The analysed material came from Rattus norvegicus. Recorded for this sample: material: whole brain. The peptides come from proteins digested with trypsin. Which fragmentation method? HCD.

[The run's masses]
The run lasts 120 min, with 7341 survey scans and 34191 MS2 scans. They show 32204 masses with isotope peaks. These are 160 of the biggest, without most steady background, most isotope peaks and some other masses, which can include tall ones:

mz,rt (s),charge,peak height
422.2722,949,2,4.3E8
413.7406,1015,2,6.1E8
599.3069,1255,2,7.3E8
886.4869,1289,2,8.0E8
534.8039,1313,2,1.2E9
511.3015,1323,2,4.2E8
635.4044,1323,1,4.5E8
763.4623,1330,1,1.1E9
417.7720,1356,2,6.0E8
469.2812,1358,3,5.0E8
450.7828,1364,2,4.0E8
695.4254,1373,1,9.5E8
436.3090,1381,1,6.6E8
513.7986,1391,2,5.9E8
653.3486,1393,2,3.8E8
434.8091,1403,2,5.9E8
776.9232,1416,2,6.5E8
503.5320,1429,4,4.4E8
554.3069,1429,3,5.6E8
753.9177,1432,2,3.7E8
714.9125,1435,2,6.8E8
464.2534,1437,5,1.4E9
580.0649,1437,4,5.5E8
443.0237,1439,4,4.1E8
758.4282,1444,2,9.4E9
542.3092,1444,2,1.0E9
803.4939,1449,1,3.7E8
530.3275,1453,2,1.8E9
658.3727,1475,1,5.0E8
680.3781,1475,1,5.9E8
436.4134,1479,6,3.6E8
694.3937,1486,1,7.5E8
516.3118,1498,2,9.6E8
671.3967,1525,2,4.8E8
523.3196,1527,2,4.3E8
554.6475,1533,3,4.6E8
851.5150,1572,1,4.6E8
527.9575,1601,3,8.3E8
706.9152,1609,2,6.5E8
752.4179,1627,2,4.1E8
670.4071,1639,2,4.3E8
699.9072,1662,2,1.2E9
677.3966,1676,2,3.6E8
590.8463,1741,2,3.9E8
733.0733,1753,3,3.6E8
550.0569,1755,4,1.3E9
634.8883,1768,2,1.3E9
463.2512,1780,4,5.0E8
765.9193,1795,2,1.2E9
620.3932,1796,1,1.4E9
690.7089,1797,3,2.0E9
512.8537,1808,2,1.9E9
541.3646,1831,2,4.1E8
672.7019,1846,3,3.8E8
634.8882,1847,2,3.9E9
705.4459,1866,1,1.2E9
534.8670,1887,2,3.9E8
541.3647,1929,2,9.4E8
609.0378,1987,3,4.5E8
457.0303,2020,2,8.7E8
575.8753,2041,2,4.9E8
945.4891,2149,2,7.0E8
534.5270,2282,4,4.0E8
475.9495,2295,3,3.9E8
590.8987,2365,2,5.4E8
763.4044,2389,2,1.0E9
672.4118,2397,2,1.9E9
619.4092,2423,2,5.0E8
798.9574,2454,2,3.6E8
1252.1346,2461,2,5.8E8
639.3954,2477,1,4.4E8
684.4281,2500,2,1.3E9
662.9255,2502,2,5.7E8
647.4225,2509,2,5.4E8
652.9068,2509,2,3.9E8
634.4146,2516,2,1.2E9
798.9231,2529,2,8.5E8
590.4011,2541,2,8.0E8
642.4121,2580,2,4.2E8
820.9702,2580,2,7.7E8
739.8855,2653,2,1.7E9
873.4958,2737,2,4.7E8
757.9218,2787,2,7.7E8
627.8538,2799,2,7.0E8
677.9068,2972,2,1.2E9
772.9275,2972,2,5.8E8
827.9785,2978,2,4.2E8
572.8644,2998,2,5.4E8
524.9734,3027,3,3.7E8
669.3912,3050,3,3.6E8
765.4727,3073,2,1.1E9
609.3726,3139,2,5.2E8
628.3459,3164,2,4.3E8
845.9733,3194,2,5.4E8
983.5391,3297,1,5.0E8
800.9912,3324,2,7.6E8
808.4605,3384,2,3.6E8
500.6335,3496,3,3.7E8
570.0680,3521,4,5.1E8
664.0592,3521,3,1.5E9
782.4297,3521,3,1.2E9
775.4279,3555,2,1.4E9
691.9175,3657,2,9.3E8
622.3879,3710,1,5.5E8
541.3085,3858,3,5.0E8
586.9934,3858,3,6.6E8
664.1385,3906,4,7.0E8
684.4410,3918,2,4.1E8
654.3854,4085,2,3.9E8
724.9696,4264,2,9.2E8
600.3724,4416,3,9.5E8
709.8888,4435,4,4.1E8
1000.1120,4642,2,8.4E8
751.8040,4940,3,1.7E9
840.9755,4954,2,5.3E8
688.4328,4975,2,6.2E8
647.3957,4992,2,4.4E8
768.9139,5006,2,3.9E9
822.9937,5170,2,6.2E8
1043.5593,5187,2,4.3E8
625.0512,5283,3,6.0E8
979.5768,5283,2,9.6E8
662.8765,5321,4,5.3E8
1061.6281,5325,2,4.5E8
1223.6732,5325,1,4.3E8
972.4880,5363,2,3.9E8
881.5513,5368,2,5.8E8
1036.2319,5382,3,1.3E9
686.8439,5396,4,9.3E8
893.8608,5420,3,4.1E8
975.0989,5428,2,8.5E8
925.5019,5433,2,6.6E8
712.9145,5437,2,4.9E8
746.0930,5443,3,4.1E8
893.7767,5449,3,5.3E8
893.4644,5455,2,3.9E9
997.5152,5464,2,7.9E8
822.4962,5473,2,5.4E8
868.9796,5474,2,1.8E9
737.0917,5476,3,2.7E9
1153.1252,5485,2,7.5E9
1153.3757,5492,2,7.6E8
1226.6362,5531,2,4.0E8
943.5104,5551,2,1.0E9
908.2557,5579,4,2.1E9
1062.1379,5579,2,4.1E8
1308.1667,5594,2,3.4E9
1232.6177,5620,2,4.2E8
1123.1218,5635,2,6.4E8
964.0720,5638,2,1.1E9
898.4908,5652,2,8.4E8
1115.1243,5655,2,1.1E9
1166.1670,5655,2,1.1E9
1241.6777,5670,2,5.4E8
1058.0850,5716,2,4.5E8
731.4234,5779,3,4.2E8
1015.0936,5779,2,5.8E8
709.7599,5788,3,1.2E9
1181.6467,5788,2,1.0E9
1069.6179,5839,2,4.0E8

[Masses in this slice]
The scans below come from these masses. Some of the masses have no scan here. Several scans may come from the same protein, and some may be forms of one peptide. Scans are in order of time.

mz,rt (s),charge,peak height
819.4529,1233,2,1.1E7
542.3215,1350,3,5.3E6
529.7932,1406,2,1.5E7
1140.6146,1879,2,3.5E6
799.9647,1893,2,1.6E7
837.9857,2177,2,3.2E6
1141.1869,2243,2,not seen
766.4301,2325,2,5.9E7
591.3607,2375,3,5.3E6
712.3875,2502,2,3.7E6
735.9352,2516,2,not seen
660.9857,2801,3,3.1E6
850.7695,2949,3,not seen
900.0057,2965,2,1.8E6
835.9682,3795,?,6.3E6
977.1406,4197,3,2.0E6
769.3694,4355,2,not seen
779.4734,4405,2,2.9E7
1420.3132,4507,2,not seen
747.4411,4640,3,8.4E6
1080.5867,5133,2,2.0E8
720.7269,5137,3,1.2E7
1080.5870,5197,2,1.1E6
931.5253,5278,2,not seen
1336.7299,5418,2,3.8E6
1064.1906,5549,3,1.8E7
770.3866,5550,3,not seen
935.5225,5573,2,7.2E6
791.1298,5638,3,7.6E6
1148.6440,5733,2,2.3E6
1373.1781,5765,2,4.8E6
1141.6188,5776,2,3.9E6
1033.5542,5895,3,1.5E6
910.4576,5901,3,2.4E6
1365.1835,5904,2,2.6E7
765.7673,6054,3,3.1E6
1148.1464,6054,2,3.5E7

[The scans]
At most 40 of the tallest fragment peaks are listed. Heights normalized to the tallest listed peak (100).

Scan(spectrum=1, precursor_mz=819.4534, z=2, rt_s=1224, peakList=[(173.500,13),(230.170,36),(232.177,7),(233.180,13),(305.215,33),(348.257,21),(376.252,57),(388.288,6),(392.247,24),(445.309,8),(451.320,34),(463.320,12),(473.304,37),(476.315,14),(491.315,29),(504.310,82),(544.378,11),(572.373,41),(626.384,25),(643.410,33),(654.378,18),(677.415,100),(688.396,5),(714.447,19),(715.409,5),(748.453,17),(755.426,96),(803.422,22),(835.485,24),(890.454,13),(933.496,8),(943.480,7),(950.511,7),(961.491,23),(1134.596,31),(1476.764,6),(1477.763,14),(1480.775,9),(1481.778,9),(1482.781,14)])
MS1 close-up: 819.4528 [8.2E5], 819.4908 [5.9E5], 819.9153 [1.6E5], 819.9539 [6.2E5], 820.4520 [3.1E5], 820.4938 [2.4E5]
Fragment annotation:
whole tag: 305.215
a1: 348.257
b1: 376.252
y1: 451.320
a2: 476.315
b2: 504.310
y3: 677.415
b4: 688.396
y4: 748.453
b5: 803.422
y5: 835.485
b6: 890.454
a7: 933.496
b7-H2O: 943.480
y6: 950.511
b7: 961.491
y8: 1134.596
Peptide matches:
* [TMTpro]-AQPSDSAPEK[TMTpro] (confidence 99%)
Protein: Myc box-dependent-interacting protein 1 (Bin1, O08839)

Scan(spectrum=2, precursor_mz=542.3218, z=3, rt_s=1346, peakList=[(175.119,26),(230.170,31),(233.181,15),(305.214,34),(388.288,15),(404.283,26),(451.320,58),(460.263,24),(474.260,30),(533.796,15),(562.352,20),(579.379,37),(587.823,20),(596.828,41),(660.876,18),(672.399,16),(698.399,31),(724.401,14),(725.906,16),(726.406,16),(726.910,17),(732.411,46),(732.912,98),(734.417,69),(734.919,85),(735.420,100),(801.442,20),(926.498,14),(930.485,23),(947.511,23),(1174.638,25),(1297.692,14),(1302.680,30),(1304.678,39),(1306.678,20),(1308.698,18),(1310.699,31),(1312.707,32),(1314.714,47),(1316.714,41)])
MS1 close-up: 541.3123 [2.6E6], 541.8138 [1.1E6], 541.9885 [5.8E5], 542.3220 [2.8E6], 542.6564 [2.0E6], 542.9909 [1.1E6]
Fragment annotation:
whole tag: 305.214
b1: 404.283
y1: 451.320
b5 2+: 474.260
y2-NH3: 562.352
y2: 579.379
b7 2+: 587.823
b3-NH3: 672.399
b4-NH3: 801.442
b5-NH3: 930.485
b5: 947.511
b7: 1174.638
Peptide matches:
* [TMTpro]-VREEEVQK[TMTpro] (confidence 99%)
Protein: Golgin B1 (Golgb1, G3V6A8)

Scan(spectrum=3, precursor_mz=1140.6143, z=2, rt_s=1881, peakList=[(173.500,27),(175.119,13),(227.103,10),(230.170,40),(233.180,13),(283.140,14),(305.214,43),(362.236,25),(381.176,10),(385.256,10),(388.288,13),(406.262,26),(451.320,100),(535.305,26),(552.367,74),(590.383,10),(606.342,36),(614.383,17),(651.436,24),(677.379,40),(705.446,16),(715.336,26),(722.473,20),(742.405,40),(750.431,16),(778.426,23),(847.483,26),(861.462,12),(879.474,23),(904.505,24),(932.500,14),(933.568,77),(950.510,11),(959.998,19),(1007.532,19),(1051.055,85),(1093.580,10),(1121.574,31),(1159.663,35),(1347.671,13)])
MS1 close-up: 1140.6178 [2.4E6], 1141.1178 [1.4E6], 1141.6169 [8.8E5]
Fragment annotation:
PE internal: 227.103
PNA internal: 283.140
whole tag: 305.214
b1: 406.262
y1: 451.320
b2: 535.305
y2: 552.367
b3: 606.342
y3: 651.436
b4: 677.379
y4-NH3: 705.446
y4: 722.473
a5: 750.431
b5: 778.426
b6-H2O: 861.462
b6: 879.474
b7-H2O: 932.500
y6: 933.568
b7: 950.510
b8: 1007.532
a9: 1093.580
b9: 1121.574
y8: 1159.663
b11: 1347.671
Peptide matches:
* [TMTpro]-TEAATTAGNPEPNAVTK[TMTpro] (confidence 99%)
Protein: Microtubule-associated protein (Map4, A0A8I6ART8)

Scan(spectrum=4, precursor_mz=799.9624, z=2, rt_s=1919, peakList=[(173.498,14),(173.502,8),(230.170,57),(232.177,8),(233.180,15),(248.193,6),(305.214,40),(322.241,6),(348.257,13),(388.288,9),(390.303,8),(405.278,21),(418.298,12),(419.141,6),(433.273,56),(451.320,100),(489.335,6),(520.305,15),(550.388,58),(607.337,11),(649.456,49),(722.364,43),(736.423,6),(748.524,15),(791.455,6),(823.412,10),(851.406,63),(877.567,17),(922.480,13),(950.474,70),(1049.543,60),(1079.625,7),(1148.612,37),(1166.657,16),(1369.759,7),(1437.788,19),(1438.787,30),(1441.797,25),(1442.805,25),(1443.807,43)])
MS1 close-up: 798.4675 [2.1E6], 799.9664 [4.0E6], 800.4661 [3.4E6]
Fragment annotation:
whole tag: 305.214
a1: 405.278
SSDE internal: 419.141
b1: 433.273
y1: 451.320
b2: 520.305
y2: 550.388
b3: 607.337
y3: 649.456
b4: 722.364
y4: 748.524
precursor-NH3 2+: 791.455
a5: 823.412
b5: 851.406
y5: 877.567
a6: 922.480
b6: 950.474
b7: 1049.543
y7: 1079.625
b8: 1148.612
y8: 1166.657
Peptide matches:
* [TMTpro]-QSSDEVVVK[TMTpro] (confidence 99%)
Protein: Ubiquitin carboxyl-terminal hydrolase 19 (Usp19, M0RDN9)

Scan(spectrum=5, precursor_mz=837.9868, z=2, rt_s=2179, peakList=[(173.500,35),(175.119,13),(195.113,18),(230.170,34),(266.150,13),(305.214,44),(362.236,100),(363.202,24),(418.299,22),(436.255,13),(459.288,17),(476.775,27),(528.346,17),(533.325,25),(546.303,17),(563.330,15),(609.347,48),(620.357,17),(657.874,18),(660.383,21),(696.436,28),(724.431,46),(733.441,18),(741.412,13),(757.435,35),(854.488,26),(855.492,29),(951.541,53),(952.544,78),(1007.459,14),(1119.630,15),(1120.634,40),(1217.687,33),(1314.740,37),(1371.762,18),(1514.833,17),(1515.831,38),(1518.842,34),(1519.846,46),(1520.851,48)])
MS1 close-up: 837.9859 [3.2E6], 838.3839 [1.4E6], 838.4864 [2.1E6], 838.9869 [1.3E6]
Fragment annotation:
y1: 175.119
PPA internal: 266.150
whole tag: 305.214
b1: 362.236
PPPA internal: 363.202
b2: 459.288
a3: 528.346
y5-NH3: 546.303
y5: 563.330
y6: 660.383
a5: 696.436
b5: 724.431
y7: 757.435
y8: 854.488
y9: 951.541
y11: 1119.630
Peptide matches:
* [TMTpro]-GPPPAPPPPPPPPR (confidence 99%)
Protein: non-specific serine/threonine protein kinase (Lmtk3, F1LSB5)

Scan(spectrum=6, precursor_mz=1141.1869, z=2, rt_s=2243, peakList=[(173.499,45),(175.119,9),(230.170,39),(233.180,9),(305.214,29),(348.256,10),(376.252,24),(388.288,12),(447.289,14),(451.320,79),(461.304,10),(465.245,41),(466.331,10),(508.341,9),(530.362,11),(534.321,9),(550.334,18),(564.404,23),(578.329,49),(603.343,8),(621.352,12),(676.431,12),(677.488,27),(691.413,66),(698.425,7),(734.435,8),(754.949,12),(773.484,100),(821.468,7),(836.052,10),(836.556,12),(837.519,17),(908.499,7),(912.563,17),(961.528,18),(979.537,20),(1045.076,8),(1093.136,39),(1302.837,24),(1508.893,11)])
Fragment annotation:
whole tag: 305.214
a1: 348.256
b1: 376.252
b2: 447.289
y1: 451.320
y2: 508.341
PK[TMTpro] internal: 530.362
b3: 534.321
b4-H2O: 603.343
b4: 621.352
y4: 676.431
b5: 734.435
b10 2+: 754.949
y5: 773.484
b6: 821.468
b7: 908.499
b8-H2O: 961.528
b8: 979.537
y7: 1302.837
b10: 1508.893
Peptide matches:
* [TMTpro]-AASSISSAPK[TMTpro]PPAGK[TMTpro] (confidence 99%)
Protein: Microtubule-associated protein (Map4, A0A8I6ART8)

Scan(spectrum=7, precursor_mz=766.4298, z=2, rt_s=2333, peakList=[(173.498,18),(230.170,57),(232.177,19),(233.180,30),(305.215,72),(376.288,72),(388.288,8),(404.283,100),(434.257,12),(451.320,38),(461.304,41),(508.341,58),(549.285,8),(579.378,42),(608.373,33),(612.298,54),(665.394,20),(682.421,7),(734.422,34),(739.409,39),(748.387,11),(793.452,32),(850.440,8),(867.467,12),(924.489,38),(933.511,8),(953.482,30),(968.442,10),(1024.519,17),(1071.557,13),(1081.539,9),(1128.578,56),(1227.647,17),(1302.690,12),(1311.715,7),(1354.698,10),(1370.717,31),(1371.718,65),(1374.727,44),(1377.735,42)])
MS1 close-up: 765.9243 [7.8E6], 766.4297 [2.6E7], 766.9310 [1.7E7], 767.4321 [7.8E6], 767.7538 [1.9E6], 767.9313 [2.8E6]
Fragment annotation:
whole tag: 305.215
a1: 376.288
b1: 404.283
y1: 451.320
b2: 461.304
y2: 508.341
y3: 579.378
b3: 608.373
b4: 665.394
y4: 739.409
b5: 793.452
y5-NH3: 850.440
y5: 867.467
y6: 924.489
b6: 953.482
b7: 1024.519
y7: 1071.557
b8: 1081.539
y8: 1128.578
Peptide matches:
* [TMTpro]-VGFGQC[Carbamidomethyl]AGK[TMTpro] (confidence 99%)
Protein: Fumarylacetoacetase (Fah, P25093)

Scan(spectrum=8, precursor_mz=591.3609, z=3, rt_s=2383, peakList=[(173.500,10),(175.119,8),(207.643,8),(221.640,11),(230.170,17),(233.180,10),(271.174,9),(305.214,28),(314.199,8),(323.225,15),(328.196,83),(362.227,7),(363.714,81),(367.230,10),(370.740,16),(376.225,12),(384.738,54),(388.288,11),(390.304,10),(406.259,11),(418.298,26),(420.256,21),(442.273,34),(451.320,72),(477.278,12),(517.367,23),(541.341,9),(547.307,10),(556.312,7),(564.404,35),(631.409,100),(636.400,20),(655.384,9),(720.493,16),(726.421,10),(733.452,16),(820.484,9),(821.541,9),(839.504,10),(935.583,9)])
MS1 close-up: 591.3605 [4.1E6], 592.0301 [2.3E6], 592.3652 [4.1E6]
Fragment annotation:
b1 2+: 221.640
b2 2+: 271.174
whole tag: 305.214
b3 2+: 328.196
b4 2+: 363.714
y4 2+: 367.230
b5 2+: 420.256
b1: 442.273
y1: 451.320
b2: 541.341
y3: 636.400
b3: 655.384
b4: 726.421
y4: 733.452
y5: 820.484
b5: 839.504
Peptide matches:
* [TMTpro]-HVNALISPGQK[TMTpro] (confidence 99%)
Protein: ATP-binding cassette sub-family C member 8 (Abcc8, Q09429)

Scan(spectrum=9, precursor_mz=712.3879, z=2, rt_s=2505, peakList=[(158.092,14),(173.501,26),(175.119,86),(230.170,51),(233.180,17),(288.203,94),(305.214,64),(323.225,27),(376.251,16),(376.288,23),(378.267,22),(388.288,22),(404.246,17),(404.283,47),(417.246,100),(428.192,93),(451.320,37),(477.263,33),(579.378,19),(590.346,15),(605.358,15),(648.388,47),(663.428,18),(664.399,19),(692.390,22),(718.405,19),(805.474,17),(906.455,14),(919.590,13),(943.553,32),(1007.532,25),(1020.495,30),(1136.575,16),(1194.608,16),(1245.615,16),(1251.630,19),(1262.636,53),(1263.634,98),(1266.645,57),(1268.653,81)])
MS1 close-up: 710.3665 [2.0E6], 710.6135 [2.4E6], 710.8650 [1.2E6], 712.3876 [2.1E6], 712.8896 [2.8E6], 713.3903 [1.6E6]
Fragment annotation:
y1-NH3: 158.092
y1: 175.119
y2: 288.203
whole tag: 305.214
a1: 376.288
b1: 404.283
y3: 417.246
b3: 605.358
a4: 664.399
b4: 692.390
b5: 805.474
y8: 906.455
b7: 1007.532
y9: 1020.495
b8: 1136.575
Peptide matches:
* [TMTpro]-VNSSLSDELR (confidence 99%)
Protein: ARF GTPase-activating protein GIT1 (Git1, Q9Z272)

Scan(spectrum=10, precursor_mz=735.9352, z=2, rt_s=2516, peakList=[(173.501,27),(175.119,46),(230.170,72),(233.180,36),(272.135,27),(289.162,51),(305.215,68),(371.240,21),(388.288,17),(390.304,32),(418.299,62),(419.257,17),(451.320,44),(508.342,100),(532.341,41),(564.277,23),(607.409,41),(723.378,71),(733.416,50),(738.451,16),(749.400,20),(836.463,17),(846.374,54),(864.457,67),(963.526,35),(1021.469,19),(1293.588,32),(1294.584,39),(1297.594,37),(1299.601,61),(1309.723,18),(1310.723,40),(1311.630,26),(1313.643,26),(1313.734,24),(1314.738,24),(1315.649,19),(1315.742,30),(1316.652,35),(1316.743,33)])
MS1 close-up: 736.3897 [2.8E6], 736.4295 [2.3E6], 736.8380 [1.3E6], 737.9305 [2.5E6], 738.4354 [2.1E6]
Fragment annotation:
whole tag: 305.215
a1: 390.304
b1: 418.299
y1: 451.320
y2: 508.342
b2: 532.341
y3: 607.409
b4: 733.416
y4: 738.451
a5: 836.463
b5: 864.457
b6: 963.526
Peptide matches:
* [TMTpro]-LNSNMVGK[TMTpro] (confidence 99%)
Protein: Gamma-aminobutyric acid receptor subunit gamma-1 (Gabrg1, P23574) (or a close relative)

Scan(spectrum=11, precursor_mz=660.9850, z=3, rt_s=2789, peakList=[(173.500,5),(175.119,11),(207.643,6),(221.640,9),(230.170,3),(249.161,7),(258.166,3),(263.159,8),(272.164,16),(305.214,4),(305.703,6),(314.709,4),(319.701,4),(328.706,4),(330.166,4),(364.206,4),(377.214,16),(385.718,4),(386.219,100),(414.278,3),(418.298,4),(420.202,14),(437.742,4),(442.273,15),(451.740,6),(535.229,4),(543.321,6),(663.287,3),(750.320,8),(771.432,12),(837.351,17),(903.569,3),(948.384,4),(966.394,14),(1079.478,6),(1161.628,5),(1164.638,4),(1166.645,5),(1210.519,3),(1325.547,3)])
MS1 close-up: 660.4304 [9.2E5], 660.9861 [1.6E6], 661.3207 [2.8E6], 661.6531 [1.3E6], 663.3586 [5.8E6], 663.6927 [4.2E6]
Fragment annotation:
y1: 175.119
b1 2+: 221.640
b2-H2O 2+: 263.159
b2 2+: 272.164
whole tag: 305.214
b3-H2O 2+: 319.701
b3 2+: 328.706
TLD internal: 330.166
b4-H2O 2+: 377.214
b4 2+: 386.219
a1: 414.278
y3: 420.202
b1: 442.273
b5 2+: 451.740
y4: 535.229
b2: 543.321
y5: 663.287
y6: 750.320
b4: 771.432
y7: 837.351
y8-H2O: 948.384
y8: 966.394
y9: 1079.478
y10: 1210.519
y11: 1325.547
Peptide matches:
* [TMTpro]-HTLDMLESSQDNMR (confidence 99%)
Protein: Phosphoinositide phospholipase C (Plcl2, F1M324)

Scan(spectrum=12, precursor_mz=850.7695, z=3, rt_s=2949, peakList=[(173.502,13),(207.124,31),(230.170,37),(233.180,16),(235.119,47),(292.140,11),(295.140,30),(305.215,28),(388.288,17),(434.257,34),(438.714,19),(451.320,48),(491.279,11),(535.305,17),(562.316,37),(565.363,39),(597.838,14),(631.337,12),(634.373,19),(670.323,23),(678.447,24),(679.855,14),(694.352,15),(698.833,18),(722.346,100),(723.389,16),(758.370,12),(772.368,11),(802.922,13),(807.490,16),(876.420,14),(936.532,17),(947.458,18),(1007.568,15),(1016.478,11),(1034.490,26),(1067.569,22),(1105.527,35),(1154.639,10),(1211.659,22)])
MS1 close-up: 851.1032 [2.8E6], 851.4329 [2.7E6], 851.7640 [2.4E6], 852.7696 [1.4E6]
Fragment annotation:
PH-CO internal: 207.124
PH internal: 235.119
PHG internal: 292.140
whole tag: 305.215
b1: 434.257
y1: 451.320
b2: 491.279
b3: 562.316
y2: 565.363
b11 2+: 670.323
y3: 678.447
a4: 694.352
b12 2+: 698.833
b4: 722.346
y10 2+: 723.389
b13 2+: 772.368
y4: 807.490
b6: 876.420
y5: 936.532
b7: 947.458
y6: 1007.568
b8-H2O: 1016.478
b8: 1034.490
b9: 1105.527
y7: 1154.639
y8: 1211.659
Peptide matches:
* [TMTpro]-EGAC[Carbamidomethyl]PGASAPHGFAEELNK[TMTpro] (confidence 99%)
Protein: Plexin-A3 (Plxna3, D3ZPX4)

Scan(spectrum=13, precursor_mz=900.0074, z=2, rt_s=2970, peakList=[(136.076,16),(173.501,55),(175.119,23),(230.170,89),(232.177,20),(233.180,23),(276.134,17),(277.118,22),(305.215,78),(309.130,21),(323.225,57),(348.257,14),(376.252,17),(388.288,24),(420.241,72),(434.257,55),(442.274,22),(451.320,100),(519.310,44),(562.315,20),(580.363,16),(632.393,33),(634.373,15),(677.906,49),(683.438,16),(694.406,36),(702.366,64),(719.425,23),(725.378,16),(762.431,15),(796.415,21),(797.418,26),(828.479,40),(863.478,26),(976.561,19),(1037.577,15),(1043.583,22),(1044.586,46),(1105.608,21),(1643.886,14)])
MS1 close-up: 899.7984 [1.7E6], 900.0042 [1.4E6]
Fragment annotation:
whole tag: 305.215
b1: 434.257
y1: 451.320
y2: 580.363
b3: 634.373
y3: 694.406
b4: 762.431
b5: 863.478
b6: 976.561
y6: 1037.577
b7: 1105.608
Peptide matches:
* [TMTpro]-ELSQTLENEK[TMTpro] (confidence 99%)
Protein: Golgin B1 (Golgb1, G3V6A8)
Another precursor seems to contribute: [TMTpro]-GAEYAPLEEGHGHPLSLGNTSVR, 3+, precursor 899.13. Ions: y1 175.119, b3 562.315, b4 725.378, b5 796.415, y10 1043.583

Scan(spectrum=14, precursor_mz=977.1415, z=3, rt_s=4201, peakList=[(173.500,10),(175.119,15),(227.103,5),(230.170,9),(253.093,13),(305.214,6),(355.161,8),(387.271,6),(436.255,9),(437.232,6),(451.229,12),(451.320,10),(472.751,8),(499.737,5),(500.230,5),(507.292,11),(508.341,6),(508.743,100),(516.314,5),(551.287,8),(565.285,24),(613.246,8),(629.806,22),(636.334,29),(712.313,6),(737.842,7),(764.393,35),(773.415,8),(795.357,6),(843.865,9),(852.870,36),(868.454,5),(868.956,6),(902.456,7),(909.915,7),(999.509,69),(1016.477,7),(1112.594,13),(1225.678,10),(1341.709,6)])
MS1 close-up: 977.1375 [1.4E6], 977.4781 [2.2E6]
Fragment annotation:
y1: 175.119
PE internal: 227.103
HD internal: 253.093
whole tag: 305.214
PEQ internal: 355.161
y3: 387.271
b1: 436.255
b5 2+: 451.229
b6-H2O 2+: 499.737
b6-NH3 2+: 500.230
b2: 507.292
b6 2+: 508.743
y4: 516.314
b7 2+: 565.285
PEQEE internal: 613.246
b8 2+: 629.806
b3: 636.334
PEQEEV internal: 712.313
b10 2+: 737.842
b4: 764.393
y6: 773.415
b11 2+: 795.357
b12-H2O 2+: 843.865
b12 2+: 852.870
y7: 902.456
y8: 999.509
b6: 1016.477
y9: 1112.594
y10: 1225.678
Peptide matches:
* [TMTpro]-MAEQHDLETDDDLLPEQEEVIR (confidence 99%)
Protein: Ecm29 proteasome adaptor and scaffold (Ecpas, A0A8I6A123)

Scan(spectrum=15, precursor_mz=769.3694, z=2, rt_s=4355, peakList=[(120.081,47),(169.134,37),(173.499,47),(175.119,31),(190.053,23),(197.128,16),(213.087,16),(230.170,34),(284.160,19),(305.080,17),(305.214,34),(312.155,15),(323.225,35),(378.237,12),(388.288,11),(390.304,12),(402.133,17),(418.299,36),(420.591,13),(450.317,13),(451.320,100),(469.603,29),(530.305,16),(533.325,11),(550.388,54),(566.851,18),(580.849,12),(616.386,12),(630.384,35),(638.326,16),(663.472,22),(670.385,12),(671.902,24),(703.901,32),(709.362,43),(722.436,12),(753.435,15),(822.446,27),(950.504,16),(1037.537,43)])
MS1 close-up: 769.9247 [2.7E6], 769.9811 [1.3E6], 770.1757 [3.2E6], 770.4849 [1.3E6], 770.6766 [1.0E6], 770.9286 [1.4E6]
Fragment annotation:
immonium F: 120.081
y1: 175.119
b1: 190.053
PVS internal: 284.160
b2: 305.080
DPV internal: 312.155
b3: 402.133
y6: 638.326
y7: 709.362
y8: 822.446
y9: 950.504
y10: 1037.537
Peptide matches:
* [Acetyl]-M[Oxidation]DPVSQLASAGTFR (confidence 99%)
Protein: Synaptoporin, isoform CRA_c (Synpr, A6K082)

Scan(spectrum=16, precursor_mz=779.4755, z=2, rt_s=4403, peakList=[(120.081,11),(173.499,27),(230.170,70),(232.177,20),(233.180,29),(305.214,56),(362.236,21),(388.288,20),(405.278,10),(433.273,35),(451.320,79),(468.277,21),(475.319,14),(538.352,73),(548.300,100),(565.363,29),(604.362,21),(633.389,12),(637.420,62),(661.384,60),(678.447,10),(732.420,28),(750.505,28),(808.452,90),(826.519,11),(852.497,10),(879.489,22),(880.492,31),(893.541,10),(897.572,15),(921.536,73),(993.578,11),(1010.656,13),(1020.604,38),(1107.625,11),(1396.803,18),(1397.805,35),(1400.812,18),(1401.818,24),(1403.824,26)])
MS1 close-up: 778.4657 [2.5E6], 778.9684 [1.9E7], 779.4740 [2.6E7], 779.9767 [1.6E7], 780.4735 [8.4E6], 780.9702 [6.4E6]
Fragment annotation:
immonium F: 120.081
whole tag: 305.214
a1: 405.278
b1: 433.273
y1: 451.320
y2: 538.352
b2: 548.300
a3: 633.389
y3: 637.420
b3: 661.384
y4: 750.505
b4: 808.452
a5: 893.541
y5: 897.572
b5: 921.536
y6: 1010.656
b6: 1020.604
Peptide matches:
* [TMTpro]-QDLFIVSK[TMTpro] (confidence 99%)
Protein: Aldo-keto reductase family 1 member B1 (Akr1b1, P07943)

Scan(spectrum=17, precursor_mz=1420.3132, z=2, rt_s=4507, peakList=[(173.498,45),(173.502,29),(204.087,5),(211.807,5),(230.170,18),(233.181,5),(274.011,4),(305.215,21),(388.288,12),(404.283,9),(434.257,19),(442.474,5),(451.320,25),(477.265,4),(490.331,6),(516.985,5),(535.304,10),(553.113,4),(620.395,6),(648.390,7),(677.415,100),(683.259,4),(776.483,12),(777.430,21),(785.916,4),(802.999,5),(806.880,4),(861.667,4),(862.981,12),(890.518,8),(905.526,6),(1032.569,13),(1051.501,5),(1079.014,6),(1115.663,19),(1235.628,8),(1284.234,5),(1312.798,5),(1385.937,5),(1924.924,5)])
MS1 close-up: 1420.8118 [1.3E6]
Fragment annotation:
whole tag: 305.215
b1: 434.257
y1: 451.320
GK[TMTpro] internal: 490.331
b2: 535.304
a3: 620.395
b3: 648.390
y3: 677.415
y4: 776.483
b4: 777.430
y9 2+: 802.999
b10 2+: 862.981
b5: 890.518
y5: 905.526
b13 2+: 1032.569
y7: 1115.663
b8: 1235.628
Peptide matches:
* [TMTpro]-ETIELTEDGK[TMTpro]PLEVPEK[TMTpro] (confidence 99%)
Protein: Vesicular glutamate transporter 2 (Slc17a6, Q9JI12)

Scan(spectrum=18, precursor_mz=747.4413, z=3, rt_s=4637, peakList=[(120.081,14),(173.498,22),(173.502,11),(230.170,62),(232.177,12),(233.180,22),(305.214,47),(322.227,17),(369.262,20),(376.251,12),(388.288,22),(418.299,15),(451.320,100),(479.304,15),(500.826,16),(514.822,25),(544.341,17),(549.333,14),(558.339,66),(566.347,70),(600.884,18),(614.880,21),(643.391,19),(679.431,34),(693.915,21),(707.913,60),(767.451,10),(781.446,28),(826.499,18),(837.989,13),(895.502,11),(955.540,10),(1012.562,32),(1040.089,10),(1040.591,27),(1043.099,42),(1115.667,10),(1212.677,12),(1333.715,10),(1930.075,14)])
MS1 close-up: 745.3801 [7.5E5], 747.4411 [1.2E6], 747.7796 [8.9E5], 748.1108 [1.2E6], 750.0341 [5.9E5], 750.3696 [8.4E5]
Fragment annotation:
immonium F: 120.081
whole tag: 305.214
b1 2+: 369.262
y1: 451.320
b3 2+: 479.304
b4 2+: 514.822
b5-H2O 2+: 549.333
b5 2+: 558.339
y2: 566.347
b6 2+: 614.880
b7 2+: 643.391
y3: 679.431
b8 2+: 707.913
b9 2+: 781.446
y4: 826.499
b10 2+: 837.989
b11 2+: 895.502
y5: 955.540
y6: 1012.562
b5: 1115.667
y8: 1212.677
Peptide matches:
* [TMTpro]-K[TMTpro]YGASIGEFIDK[TMTpro] (confidence 99%)
Protein: ATP synthase peripheral stalk subunit b, mitochondrial (Atp5pb, P19511)

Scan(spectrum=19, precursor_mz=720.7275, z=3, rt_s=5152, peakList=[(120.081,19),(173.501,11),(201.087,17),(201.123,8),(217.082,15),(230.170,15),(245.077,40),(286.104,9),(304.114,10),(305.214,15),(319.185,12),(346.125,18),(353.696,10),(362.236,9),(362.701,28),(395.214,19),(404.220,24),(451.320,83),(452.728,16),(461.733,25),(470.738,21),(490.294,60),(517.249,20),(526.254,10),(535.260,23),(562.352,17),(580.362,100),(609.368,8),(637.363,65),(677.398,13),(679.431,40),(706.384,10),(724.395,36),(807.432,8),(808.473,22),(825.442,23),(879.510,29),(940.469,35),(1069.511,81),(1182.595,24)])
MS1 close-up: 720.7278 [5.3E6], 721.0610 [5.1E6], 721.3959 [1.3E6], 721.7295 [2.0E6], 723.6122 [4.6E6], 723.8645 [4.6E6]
Fragment annotation:
immonium F: 120.081
AE internal: 201.087
TD internal: 217.082
DE internal: 245.077
STD-H2O internal: 286.104
STD internal: 304.114
whole tag: 305.214
TDE internal: 346.125
b1: 362.236
y1: 451.320
b2: 490.294
y2-H2O: 562.352
y2: 580.362
a3: 609.368
b3: 637.363
y3: 679.431
b4-H2O: 706.384
b4: 724.395
b5-H2O: 807.432
y4: 808.473
b5: 825.442
y5: 879.510
b6: 940.469
b7: 1069.511
b8: 1182.595
Peptide matches:
* [TMTpro]-GQFSTDELVAEVEK[TMTpro] (confidence 99%)
Protein: Clathrin heavy chain 1 (Cltc, P11442)

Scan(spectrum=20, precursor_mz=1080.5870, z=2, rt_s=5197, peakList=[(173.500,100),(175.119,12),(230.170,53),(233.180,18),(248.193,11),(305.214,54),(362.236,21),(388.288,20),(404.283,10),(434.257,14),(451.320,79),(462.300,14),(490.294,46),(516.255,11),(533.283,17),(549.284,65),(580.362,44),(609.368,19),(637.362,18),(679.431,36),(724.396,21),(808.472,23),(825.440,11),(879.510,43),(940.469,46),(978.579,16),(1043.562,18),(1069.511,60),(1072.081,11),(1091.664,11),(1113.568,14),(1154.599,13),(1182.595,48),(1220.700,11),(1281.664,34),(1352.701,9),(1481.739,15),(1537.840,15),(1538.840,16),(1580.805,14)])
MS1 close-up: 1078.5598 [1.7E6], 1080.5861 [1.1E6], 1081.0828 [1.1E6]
The same neutral mass as scan 19, in a different charge state. Recurring here: scan 19's b6, b7, b8, y1, y2, y3, y4 and y5.
Fragment annotation:
whole tag: 305.214
b1: 362.236
y1: 451.320
a2: 462.300
b2: 490.294
y2: 580.362
a3: 609.368
b3: 637.362
y3: 679.431
b4: 724.396
y4: 808.472
b5: 825.440
y5: 879.510
b6: 940.469
y6: 978.579
b7: 1069.511
precursor-NH3 2+: 1072.081
y7: 1091.664
a8: 1154.599
b8: 1182.595
y8: 1220.700
b9: 1281.664
b10: 1352.701
b11: 1481.739
b12: 1580.805
Peptide matches:
* [TMTpro]-GQFSTDELVAEVEK[TMTpro] (confidence 99%)
Protein: Clathrin heavy chain 1 (Cltc, P11442)

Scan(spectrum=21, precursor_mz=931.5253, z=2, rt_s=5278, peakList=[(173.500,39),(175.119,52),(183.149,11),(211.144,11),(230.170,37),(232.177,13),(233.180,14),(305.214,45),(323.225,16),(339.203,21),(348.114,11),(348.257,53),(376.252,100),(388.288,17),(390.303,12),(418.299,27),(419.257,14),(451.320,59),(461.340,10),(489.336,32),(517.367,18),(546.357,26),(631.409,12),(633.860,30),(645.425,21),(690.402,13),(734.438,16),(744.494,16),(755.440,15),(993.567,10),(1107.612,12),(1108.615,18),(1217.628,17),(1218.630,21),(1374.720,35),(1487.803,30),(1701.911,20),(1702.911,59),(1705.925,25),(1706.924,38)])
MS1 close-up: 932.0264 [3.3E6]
Fragment annotation:
y1: 175.119
whole tag: 305.214
PLQ internal: 339.203
a1: 348.257
b1: 376.252
a2: 461.340
b2: 489.336
b3: 546.357
b4: 645.425
y6: 755.440
b7: 993.567
b8: 1107.612
y10: 1217.628
y10 isotope: 1218.630
Peptide matches:
* [TMTpro]-AIGVSNFNPLQIER (confidence 99%)
Protein: Aldo-keto reductase family 1 member B1 (Akr1b1, P07943)

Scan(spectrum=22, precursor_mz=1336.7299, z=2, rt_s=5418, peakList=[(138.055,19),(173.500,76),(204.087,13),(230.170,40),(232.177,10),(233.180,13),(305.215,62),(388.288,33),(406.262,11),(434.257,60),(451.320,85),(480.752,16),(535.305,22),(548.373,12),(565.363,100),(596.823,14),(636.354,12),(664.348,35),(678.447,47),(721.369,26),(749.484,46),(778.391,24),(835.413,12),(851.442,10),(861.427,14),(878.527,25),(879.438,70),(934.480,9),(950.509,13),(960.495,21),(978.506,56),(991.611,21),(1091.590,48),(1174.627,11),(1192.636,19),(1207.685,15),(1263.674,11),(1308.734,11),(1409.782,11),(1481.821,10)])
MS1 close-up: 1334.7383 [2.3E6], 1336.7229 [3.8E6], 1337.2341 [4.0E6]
Fragment annotation:
whole tag: 305.215
a1: 406.262
b1: 434.257
y1: 451.320
b2: 535.305
y2: 565.363
a3: 636.354
b3: 664.348
y3: 678.447
b4: 721.369
y4: 749.484
b5: 778.391
a6: 851.442
b6-H2O: 861.427
y5: 878.527
b6: 879.438
a7: 950.509
b7-H2O: 960.495
b7: 978.506
y6: 991.611
b8: 1091.590
b9-H2O: 1174.627
b9: 1192.636
y8: 1207.685
b10: 1263.674
y9: 1308.734
y10: 1409.782
Peptide matches:
* [TMTpro]-ETEGGTVLTATTSELEAINK[TMTpro] (confidence 99%)
Protein: Structural maintenance of chromosomes protein (Smc3, F1LQB2)

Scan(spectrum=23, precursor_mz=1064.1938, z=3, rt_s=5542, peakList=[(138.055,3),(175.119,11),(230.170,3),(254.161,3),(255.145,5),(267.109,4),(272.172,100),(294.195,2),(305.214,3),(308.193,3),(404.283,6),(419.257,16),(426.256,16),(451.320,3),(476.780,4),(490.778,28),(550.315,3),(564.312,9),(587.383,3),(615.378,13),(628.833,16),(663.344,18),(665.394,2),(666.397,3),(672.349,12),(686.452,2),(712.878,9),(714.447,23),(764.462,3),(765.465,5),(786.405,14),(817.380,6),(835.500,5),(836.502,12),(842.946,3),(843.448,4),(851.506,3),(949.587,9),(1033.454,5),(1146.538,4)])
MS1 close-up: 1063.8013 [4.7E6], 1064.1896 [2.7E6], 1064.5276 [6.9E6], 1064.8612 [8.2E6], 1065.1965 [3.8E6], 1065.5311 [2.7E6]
Fragment annotation:
y1: 175.119
y2-H2O: 254.161
y2-NH3: 255.145
HE internal: 267.109
y2: 272.172
whole tag: 305.214
b1: 419.257
b5 2+: 426.256
b6 2+: 490.778
b7 2+: 564.312
a3: 587.383
b3: 615.378
b8 2+: 628.833
b9-H2O 2+: 663.344
b9 2+: 672.349
a4: 686.452
b10-H2O 2+: 712.878
b4: 714.447
b11 2+: 786.405
y7: 817.380
b12 2+: 842.946
b12 2+ isotope: 843.448
b5: 851.506
y9: 1033.454
y10: 1146.538
Peptide matches:
* [TMTpro]-NPVVHEFESVELSC[Carbamidomethyl]IITDSQTNDPR (confidence 99%)
Protein: Junctional adhesion molecule C (Jam3, Q68FQ2)

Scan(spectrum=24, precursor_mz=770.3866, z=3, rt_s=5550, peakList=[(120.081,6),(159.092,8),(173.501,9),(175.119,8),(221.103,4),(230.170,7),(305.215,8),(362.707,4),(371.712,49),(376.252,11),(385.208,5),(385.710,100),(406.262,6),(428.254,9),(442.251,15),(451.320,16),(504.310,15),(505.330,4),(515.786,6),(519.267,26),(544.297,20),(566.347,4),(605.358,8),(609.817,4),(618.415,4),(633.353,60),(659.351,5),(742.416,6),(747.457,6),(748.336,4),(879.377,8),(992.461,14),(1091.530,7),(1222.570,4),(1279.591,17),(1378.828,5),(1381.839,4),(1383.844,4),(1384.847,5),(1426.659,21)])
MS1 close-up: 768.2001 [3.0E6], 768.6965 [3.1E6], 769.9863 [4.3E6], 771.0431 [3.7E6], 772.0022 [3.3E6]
Fragment annotation:
immonium F: 120.081
immonium W: 159.092
y1: 175.119
whole tag: 305.215
b1: 376.252
b4 2+: 385.710
b5 2+: 442.251
b2: 504.310
b6 2+: 515.786
y4: 519.267
b7 2+: 544.297
a3: 605.358
b8 2+: 609.817
b3: 633.353
b9 2+: 659.351
y6: 748.336
y7: 879.377
y8: 992.461
y9: 1091.530
y10: 1222.570
y11: 1279.591
y12: 1426.659
Peptide matches:
* [TMTpro]-AQEHIFGMVLMNDWSAR (confidence 99%)
Protein: Fumarylacetoacetase (Fah, P25093)

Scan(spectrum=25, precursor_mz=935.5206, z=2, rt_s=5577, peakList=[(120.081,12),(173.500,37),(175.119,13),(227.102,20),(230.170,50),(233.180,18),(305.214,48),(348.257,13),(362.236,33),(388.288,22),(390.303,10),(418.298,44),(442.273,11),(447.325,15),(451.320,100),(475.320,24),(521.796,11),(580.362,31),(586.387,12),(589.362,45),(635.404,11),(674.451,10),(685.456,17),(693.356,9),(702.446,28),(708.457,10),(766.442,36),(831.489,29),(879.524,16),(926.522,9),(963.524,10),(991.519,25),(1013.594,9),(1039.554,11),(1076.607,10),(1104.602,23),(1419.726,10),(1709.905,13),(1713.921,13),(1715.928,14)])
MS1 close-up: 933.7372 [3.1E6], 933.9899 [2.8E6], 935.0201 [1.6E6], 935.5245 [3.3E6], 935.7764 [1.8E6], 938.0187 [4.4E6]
Fragment annotation:
whole tag: 305.214
b1: 362.236
a2: 447.325
y1: 451.320
b2: 475.320
y2: 580.362
b3: 589.362
a4: 674.451
b4: 702.446
y3: 766.442
b5: 831.489
y4: 879.524
precursor-H2O 2+: 926.522
a6: 963.524
b6: 991.519
y5: 1039.554
a7: 1076.607
b7: 1104.602
b9: 1419.726
Peptide matches:
* [TMTpro]-GLNLEC[Carbamidomethyl]LWEK[TMTpro] (confidence 99%)
Protein: non-specific serine/threonine protein kinase (Lmtk3, F1LSB5)

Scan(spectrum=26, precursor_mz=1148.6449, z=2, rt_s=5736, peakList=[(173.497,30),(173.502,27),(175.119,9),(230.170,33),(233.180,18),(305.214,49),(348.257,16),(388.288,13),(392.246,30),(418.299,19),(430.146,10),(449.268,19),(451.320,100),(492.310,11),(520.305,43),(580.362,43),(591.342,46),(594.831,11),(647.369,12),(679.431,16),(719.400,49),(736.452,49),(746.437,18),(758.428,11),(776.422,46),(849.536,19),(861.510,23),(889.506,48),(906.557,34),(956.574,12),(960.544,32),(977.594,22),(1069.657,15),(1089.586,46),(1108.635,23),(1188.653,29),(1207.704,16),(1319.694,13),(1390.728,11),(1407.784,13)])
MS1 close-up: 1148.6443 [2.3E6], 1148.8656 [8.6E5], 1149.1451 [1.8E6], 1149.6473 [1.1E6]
Fragment annotation:
whole tag: 305.214
b1: 392.246
b2: 449.268
y1: 451.320
a3: 492.310
b3: 520.305
y2: 580.362
b4: 591.342
y3: 679.431
b5: 719.400
y4: 736.452
b6: 776.422
y5: 849.536
a7: 861.510
b7: 889.506
y6: 906.557
b8: 960.544
y7: 977.594
b9: 1089.586
y8: 1108.635
b10: 1188.653
y9: 1207.704
b11: 1319.694
b12: 1390.728
y11: 1407.784
Peptide matches:
* [TMTpro]-SGAAQGLAEVMAGLGVEK[TMTpro] (confidence 99%)
Protein: Stalled ribosome sensor GCN1 (Gcn1, F1LRI5)

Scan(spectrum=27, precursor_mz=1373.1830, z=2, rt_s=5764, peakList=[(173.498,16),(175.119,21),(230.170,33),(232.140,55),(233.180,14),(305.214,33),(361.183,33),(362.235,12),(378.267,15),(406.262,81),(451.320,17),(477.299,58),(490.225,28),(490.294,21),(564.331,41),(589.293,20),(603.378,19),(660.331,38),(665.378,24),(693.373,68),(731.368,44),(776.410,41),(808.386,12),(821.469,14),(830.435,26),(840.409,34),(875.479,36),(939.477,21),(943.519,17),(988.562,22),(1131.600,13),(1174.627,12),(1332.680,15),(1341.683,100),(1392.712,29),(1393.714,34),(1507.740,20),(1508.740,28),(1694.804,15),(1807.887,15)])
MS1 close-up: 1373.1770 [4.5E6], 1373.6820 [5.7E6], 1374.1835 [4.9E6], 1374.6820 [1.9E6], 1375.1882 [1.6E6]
Fragment annotation:
y1: 175.119
y2: 232.140
whole tag: 305.214
y3: 361.183
a1: 378.267
b1: 406.262
b2: 477.299
y4: 490.225
b3: 564.331
y5: 589.293
y6: 660.331
a4: 665.378
b4: 693.373
y7: 731.368
b5-CH4SO: 776.410
y8: 830.435
b5: 840.409
b6-CH4SO: 875.479
b6: 939.477
y9: 943.519
b7-CH4SO: 988.562
y11: 1131.600
b9-CH4SO: 1174.627
y13: 1392.712
y13 isotope: 1393.714
y14: 1507.740
y14 isotope: 1508.740
Peptide matches:
* [TMTpro]-TASEM[Oxidation]VLADDNFSTIVAAVEEGR (confidence 99%)
Protein: Sarcoplasmic/endoplasmic reticulum calcium ATPase 2 (Atp2a2, P11507) (or a close relative)

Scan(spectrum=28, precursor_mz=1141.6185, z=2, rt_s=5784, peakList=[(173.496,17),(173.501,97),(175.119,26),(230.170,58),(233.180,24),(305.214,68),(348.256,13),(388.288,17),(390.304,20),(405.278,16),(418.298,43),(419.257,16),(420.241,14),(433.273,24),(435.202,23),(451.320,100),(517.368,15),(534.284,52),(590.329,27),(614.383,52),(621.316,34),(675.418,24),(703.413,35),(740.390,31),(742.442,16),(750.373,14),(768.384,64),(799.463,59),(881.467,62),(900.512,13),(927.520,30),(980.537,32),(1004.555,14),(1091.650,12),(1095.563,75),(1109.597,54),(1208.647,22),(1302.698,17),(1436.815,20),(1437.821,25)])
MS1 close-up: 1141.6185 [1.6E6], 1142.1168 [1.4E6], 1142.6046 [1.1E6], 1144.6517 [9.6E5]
Fragment annotation:
whole tag: 305.214
b1: 419.257
y1: 451.320
b2: 534.284
y2: 614.383
b3: 621.316
a4: 740.390
y3: 742.442
b4-H2O: 750.373
b4: 768.384
y4: 799.463
b5: 881.467
y5: 927.520
b6: 980.537
b7: 1095.563
b8: 1208.647
y8: 1302.698
Peptide matches:
* [TMTpro]-NDSFIVDLFQGQYK[TMTpro] (confidence 99%)
Protein: Ubiquitin carboxyl-terminal hydrolase 19 (Usp19, M0RDN9)

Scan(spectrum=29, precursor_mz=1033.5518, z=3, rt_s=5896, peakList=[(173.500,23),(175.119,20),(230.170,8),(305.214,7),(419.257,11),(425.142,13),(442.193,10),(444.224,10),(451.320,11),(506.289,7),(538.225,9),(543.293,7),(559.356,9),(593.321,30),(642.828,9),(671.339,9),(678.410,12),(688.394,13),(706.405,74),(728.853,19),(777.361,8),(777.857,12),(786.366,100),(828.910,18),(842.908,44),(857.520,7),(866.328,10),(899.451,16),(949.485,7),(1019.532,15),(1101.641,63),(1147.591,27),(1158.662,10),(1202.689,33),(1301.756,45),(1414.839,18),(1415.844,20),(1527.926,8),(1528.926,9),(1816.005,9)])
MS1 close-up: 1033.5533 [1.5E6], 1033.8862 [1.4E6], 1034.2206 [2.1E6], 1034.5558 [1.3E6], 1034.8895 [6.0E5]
Fragment annotation:
y1: 175.119
whole tag: 305.214
b1: 419.257
HGDD internal: 425.142
PSEQ internal: 442.193
PFAQ internal: 444.224
b2: 506.289
PFAQV internal: 543.293
y5: 559.356
b3: 593.321
b9 2+: 642.828
b10 2+: 671.339
a4: 678.410
b4-H2O: 688.394
b4: 706.405
b11 2+: 728.853
b12-H2O 2+: 777.361
b12-NH3 2+: 777.857
b12 2+: 786.366
b13 2+: 842.908
y8: 857.520
b14 2+: 899.451
b7: 1019.532
y10: 1101.641
b8: 1147.591
y11: 1202.689
y12: 1301.756
y13: 1414.839
y13 isotope: 1415.844
y14: 1527.926
y14 isotope: 1528.926
Peptide matches:
* [TMTpro]-NSSLPSEQHGDDLIVTPFAQVLASLR (confidence 99%)
Protein: 3',5'-cyclic-AMP phosphodiesterase 4B (Pde4b, P14646)

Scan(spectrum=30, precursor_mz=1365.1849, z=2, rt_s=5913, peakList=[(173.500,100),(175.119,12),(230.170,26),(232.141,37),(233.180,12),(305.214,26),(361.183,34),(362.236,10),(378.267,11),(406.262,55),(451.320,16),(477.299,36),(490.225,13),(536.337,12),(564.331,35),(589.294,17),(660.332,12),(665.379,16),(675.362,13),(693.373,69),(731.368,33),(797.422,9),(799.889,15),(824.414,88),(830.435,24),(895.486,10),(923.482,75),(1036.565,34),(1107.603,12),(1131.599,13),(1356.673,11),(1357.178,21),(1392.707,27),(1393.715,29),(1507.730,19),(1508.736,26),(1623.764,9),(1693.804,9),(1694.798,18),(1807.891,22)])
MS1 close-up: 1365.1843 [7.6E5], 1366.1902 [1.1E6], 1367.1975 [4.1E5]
Compared with scan 27, this peptide measures about 16.00 Da lighter. Shared peaks include that scan's y4, y5, y6, y7, y8, y11, y13 and y14. Shifted by that mass: scan 27's b5 to 824.414, b6 to 923.482.
Fragment annotation:
y1: 175.119
y2: 232.141
whole tag: 305.214
y3: 361.183
a1: 378.267
b1: 406.262
b2: 477.299
y4: 490.225
a3: 536.337
b3: 564.331
y5: 589.294
y6: 660.332
a4: 665.379
b4-H2O: 675.362
b4: 693.373
y7: 731.368
b5: 824.414
y8: 830.435
a6: 895.486
b6: 923.482
b7: 1036.565
b8: 1107.603
y11: 1131.599
precursor-NH3 2+: 1356.673
precursor-NH3 2+ isotope: 1357.178
y13: 1392.707
y13 isotope: 1393.715
y14: 1507.730
y14 isotope: 1508.736
y16: 1693.804
y16 isotope: 1694.798
Peptide matches:
* [TMTpro]-TASEMVLADDNFSTIVAAVEEGR (confidence 99%)
Protein: Sarcoplasmic/endoplasmic reticulum calcium ATPase 2 (Atp2a2, P11507) (or a close relative)

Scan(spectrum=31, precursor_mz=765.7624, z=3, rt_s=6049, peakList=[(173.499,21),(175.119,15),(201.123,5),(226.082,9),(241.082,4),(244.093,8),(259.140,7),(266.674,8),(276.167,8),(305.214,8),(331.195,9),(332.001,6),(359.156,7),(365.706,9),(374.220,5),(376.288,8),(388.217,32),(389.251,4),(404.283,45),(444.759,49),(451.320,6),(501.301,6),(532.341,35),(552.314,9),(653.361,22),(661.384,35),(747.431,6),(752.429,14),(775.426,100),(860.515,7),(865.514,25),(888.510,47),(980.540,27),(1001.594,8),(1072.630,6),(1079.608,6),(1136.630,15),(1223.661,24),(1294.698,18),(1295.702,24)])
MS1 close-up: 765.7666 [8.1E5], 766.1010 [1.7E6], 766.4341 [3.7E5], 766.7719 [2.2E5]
Fragment annotation:
y1: 175.119
VT internal: 201.123
EN-H2O internal: 226.082
EN internal: 244.093
y2-NH3: 259.140
y2: 276.167
whole tag: 305.214
SGVD internal: 359.156
a1: 376.288
y3: 389.251
b1: 404.283
b2: 532.341
y4: 552.314
y5: 653.361
b3: 661.384
a4: 747.431
y6: 752.429
b4: 775.426
a5: 860.515
y7: 865.514
b5: 888.510
y8: 980.540
b6: 1001.594
b7: 1072.630
y9: 1079.608
y10: 1136.630
y11: 1223.661
y12: 1294.698
y12 isotope: 1295.702
Peptide matches:
* [TMTpro]-VQENLLASGVDLVTYITR (confidence 90%)
Protein: V-type proton ATPase subunit C 1 (Atp6v1c1, Q5FVI6)

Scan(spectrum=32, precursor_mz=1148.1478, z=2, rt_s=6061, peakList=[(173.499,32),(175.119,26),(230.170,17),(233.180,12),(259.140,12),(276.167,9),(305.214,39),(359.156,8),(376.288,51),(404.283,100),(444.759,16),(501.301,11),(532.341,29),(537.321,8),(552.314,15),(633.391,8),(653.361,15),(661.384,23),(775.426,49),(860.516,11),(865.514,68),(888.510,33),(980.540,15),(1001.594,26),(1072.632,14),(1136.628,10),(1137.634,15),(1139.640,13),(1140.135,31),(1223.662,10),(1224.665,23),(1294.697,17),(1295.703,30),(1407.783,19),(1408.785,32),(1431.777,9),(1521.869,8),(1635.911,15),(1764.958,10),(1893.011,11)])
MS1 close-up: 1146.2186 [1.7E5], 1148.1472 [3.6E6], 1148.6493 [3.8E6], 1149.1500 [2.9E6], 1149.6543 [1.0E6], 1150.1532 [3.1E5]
Same neutral mass as scan 31, in a different charge state and at about the same time. The peaks in common include scan 31's y2, y4, y5, y7, y8, y10, y11 and y12.
Fragment annotation:
y1: 175.119
y2-NH3: 259.140
y2: 276.167
whole tag: 305.214
SGVD internal: 359.156
a1: 376.288
b1: 404.283
b2: 532.341
y4: 552.314
a3: 633.391
y5: 653.361
b3: 661.384
b4: 775.426
a5: 860.516
y7: 865.514
b5: 888.510
y8: 980.540
b6: 1001.594
b7: 1072.632
y10: 1136.628
precursor-NH3 2+: 1139.640
precursor-NH3 2+ isotope: 1140.135
y11: 1223.662
y12: 1294.697
y13: 1407.783
Peptide matches:
* [TMTpro]-VQENLLASGVDLVTYITR (confidence 99%)
Protein: V-type proton ATPase subunit C 1 (Atp6v1c1, Q5FVI6)

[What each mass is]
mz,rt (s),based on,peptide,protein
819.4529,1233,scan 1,[TMTpro]-AQPSDSAPEK[TMTpro],Bin1
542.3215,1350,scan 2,[TMTpro]-VREEEVQK[TMTpro],Golgb1
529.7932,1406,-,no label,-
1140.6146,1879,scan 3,[TMTpro]-TEAATTAGNPEPNAVTK[TMTpro],Map4
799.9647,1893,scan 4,[TMTpro]-QSSDEVVVK[TMTpro],Usp19
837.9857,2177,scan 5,[TMTpro]-GPPPAPPPPPPPPR,Lmtk3
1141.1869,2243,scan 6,[TMTpro]-AASSISSAPK[TMTpro]PPAGK[TMTpro],Map4
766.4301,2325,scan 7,[TMTpro]-VGFGQC[Carbamidomethyl]AGK[TMTpro],Fah
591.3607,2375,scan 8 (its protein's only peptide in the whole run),[TMTpro]-HVNALISPGQK[TMTpro],Abcc8 (rests on one peptide)
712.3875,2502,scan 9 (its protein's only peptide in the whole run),[TMTpro]-VNSSLSDELR,Git1 (rests on one peptide)
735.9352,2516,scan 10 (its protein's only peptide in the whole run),[TMTpro]-LNSNMVGK[TMTpro],Gabrg1 (or a close relative) (rests on one peptide)
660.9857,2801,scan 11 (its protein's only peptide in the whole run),[TMTpro]-HTLDMLESSQDNMR,Plcl2 (rests on one peptide)
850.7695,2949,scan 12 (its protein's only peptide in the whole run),[TMTpro]-EGAC[Carbamidomethyl]PGASAPHGFAEELNK[TMTpro],Plxna3 (rests on one peptide)
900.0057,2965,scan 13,[TMTpro]-ELSQTLENEK[TMTpro],Golgb1
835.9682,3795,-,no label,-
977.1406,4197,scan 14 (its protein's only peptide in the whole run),[TMTpro]-MAEQHDLETDDDLLPEQEEVIR,Ecpas (rests on one peptide)
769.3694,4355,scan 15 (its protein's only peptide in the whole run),[Acetyl]-M[Oxidation]DPVSQLASAGTFR,Synpr (rests on one peptide)
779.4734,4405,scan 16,[TMTpro]-QDLFIVSK[TMTpro],Akr1b1
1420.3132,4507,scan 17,[TMTpro]-ETIELTEDGK[TMTpro]PLEVPEK[TMTpro],Slc17a6
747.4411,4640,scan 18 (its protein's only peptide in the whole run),[TMTpro]-K[TMTpro]YGASIGEFIDK[TMTpro],Atp5pb (rests on one peptide)
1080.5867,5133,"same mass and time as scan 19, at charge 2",[TMTpro]-GQFSTDELVAEVEK[TMTpro],Cltc
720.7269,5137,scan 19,[TMTpro]-GQFSTDELVAEVEK[TMTpro],Cltc
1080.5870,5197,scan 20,[TMTpro]-GQFSTDELVAEVEK[TMTpro],Cltc
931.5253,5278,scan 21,[TMTpro]-AIGVSNFNPLQIER,Akr1b1
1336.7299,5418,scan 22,[TMTpro]-ETEGGTVLTATTSELEAINK[TMTpro],Smc3
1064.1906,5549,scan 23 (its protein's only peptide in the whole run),[TMTpro]-NPVVHEFESVELSC[Carbamidomethyl]IITDSQTNDPR,Jam3 (rests on one peptide)
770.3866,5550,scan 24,[TMTpro]-AQEHIFGMVLMNDWSAR,Fah
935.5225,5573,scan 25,[TMTpro]-GLNLEC[Carbamidomethyl]LWEK[TMTpro],Lmtk3
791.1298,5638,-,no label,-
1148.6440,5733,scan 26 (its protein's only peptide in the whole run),[TMTpro]-SGAAQGLAEVMAGLGVEK[TMTpro],Gcn1 (rests on one peptide)
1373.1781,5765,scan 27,[TMTpro]-TASEM[Oxidation]VLADDNFSTIVAAVEEGR,Atp2a2 (or a close relative)
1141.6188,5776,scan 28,[TMTpro]-NDSFIVDLFQGQYK[TMTpro],Usp19
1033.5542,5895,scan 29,[TMTpro]-NSSLPSEQHGDDLIVTPFAQVLASLR,Pde4b
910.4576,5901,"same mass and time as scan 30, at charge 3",[TMTpro]-TASEMVLADDNFSTIVAAVEEGR,Atp2a2 (or a close relative)
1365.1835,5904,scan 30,[TMTpro]-TASEMVLADDNFSTIVAAVEEGR,Atp2a2 (or a close relative)
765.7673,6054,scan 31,[TMTpro]-VQENLLASGVDLVTYITR,Atp6v1c1
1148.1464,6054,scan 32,[TMTpro]-VQENLLASGVDLVTYITR,Atp6v1c1

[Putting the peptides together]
- Scans 2 and 13: 2 peptides of Golgin B1 (Golgb1, G3V6A8). These scans cover residues 1838-1847 and 2606-2613 of its 3228 residues.
- Scans 3 and 6: 2 peptides of Microtubule-associated protein (Map4, A0A8I6ART8). These scans cover residues 2010-2041 of its 2207 residues.
- Scans 4 and 28: 2 peptides of Ubiquitin carboxyl-terminal hydrolase 19 (Usp19, M0RDN9). These scans cover residues 60-68 and 679-692 of its 1359 residues.
- Scans 5 and 25: 2 peptides of non-specific serine/threonine protein kinase (Lmtk3, F1LSB5). These scans cover residues 500-509 and 771-784 of its 1450 residues.
- Scans 7 and 24: 2 peptides of Fumarylacetoacetase (Fah, P25093). These scans cover residues 221-237 and 403-411 of its 419 residues.
- Scans 16 and 21: 2 peptides of Aldo-keto reductase family 1 member B1 (Akr1b1, P07943). These scans cover residues 71-78 and 156-169 of its 316 residues.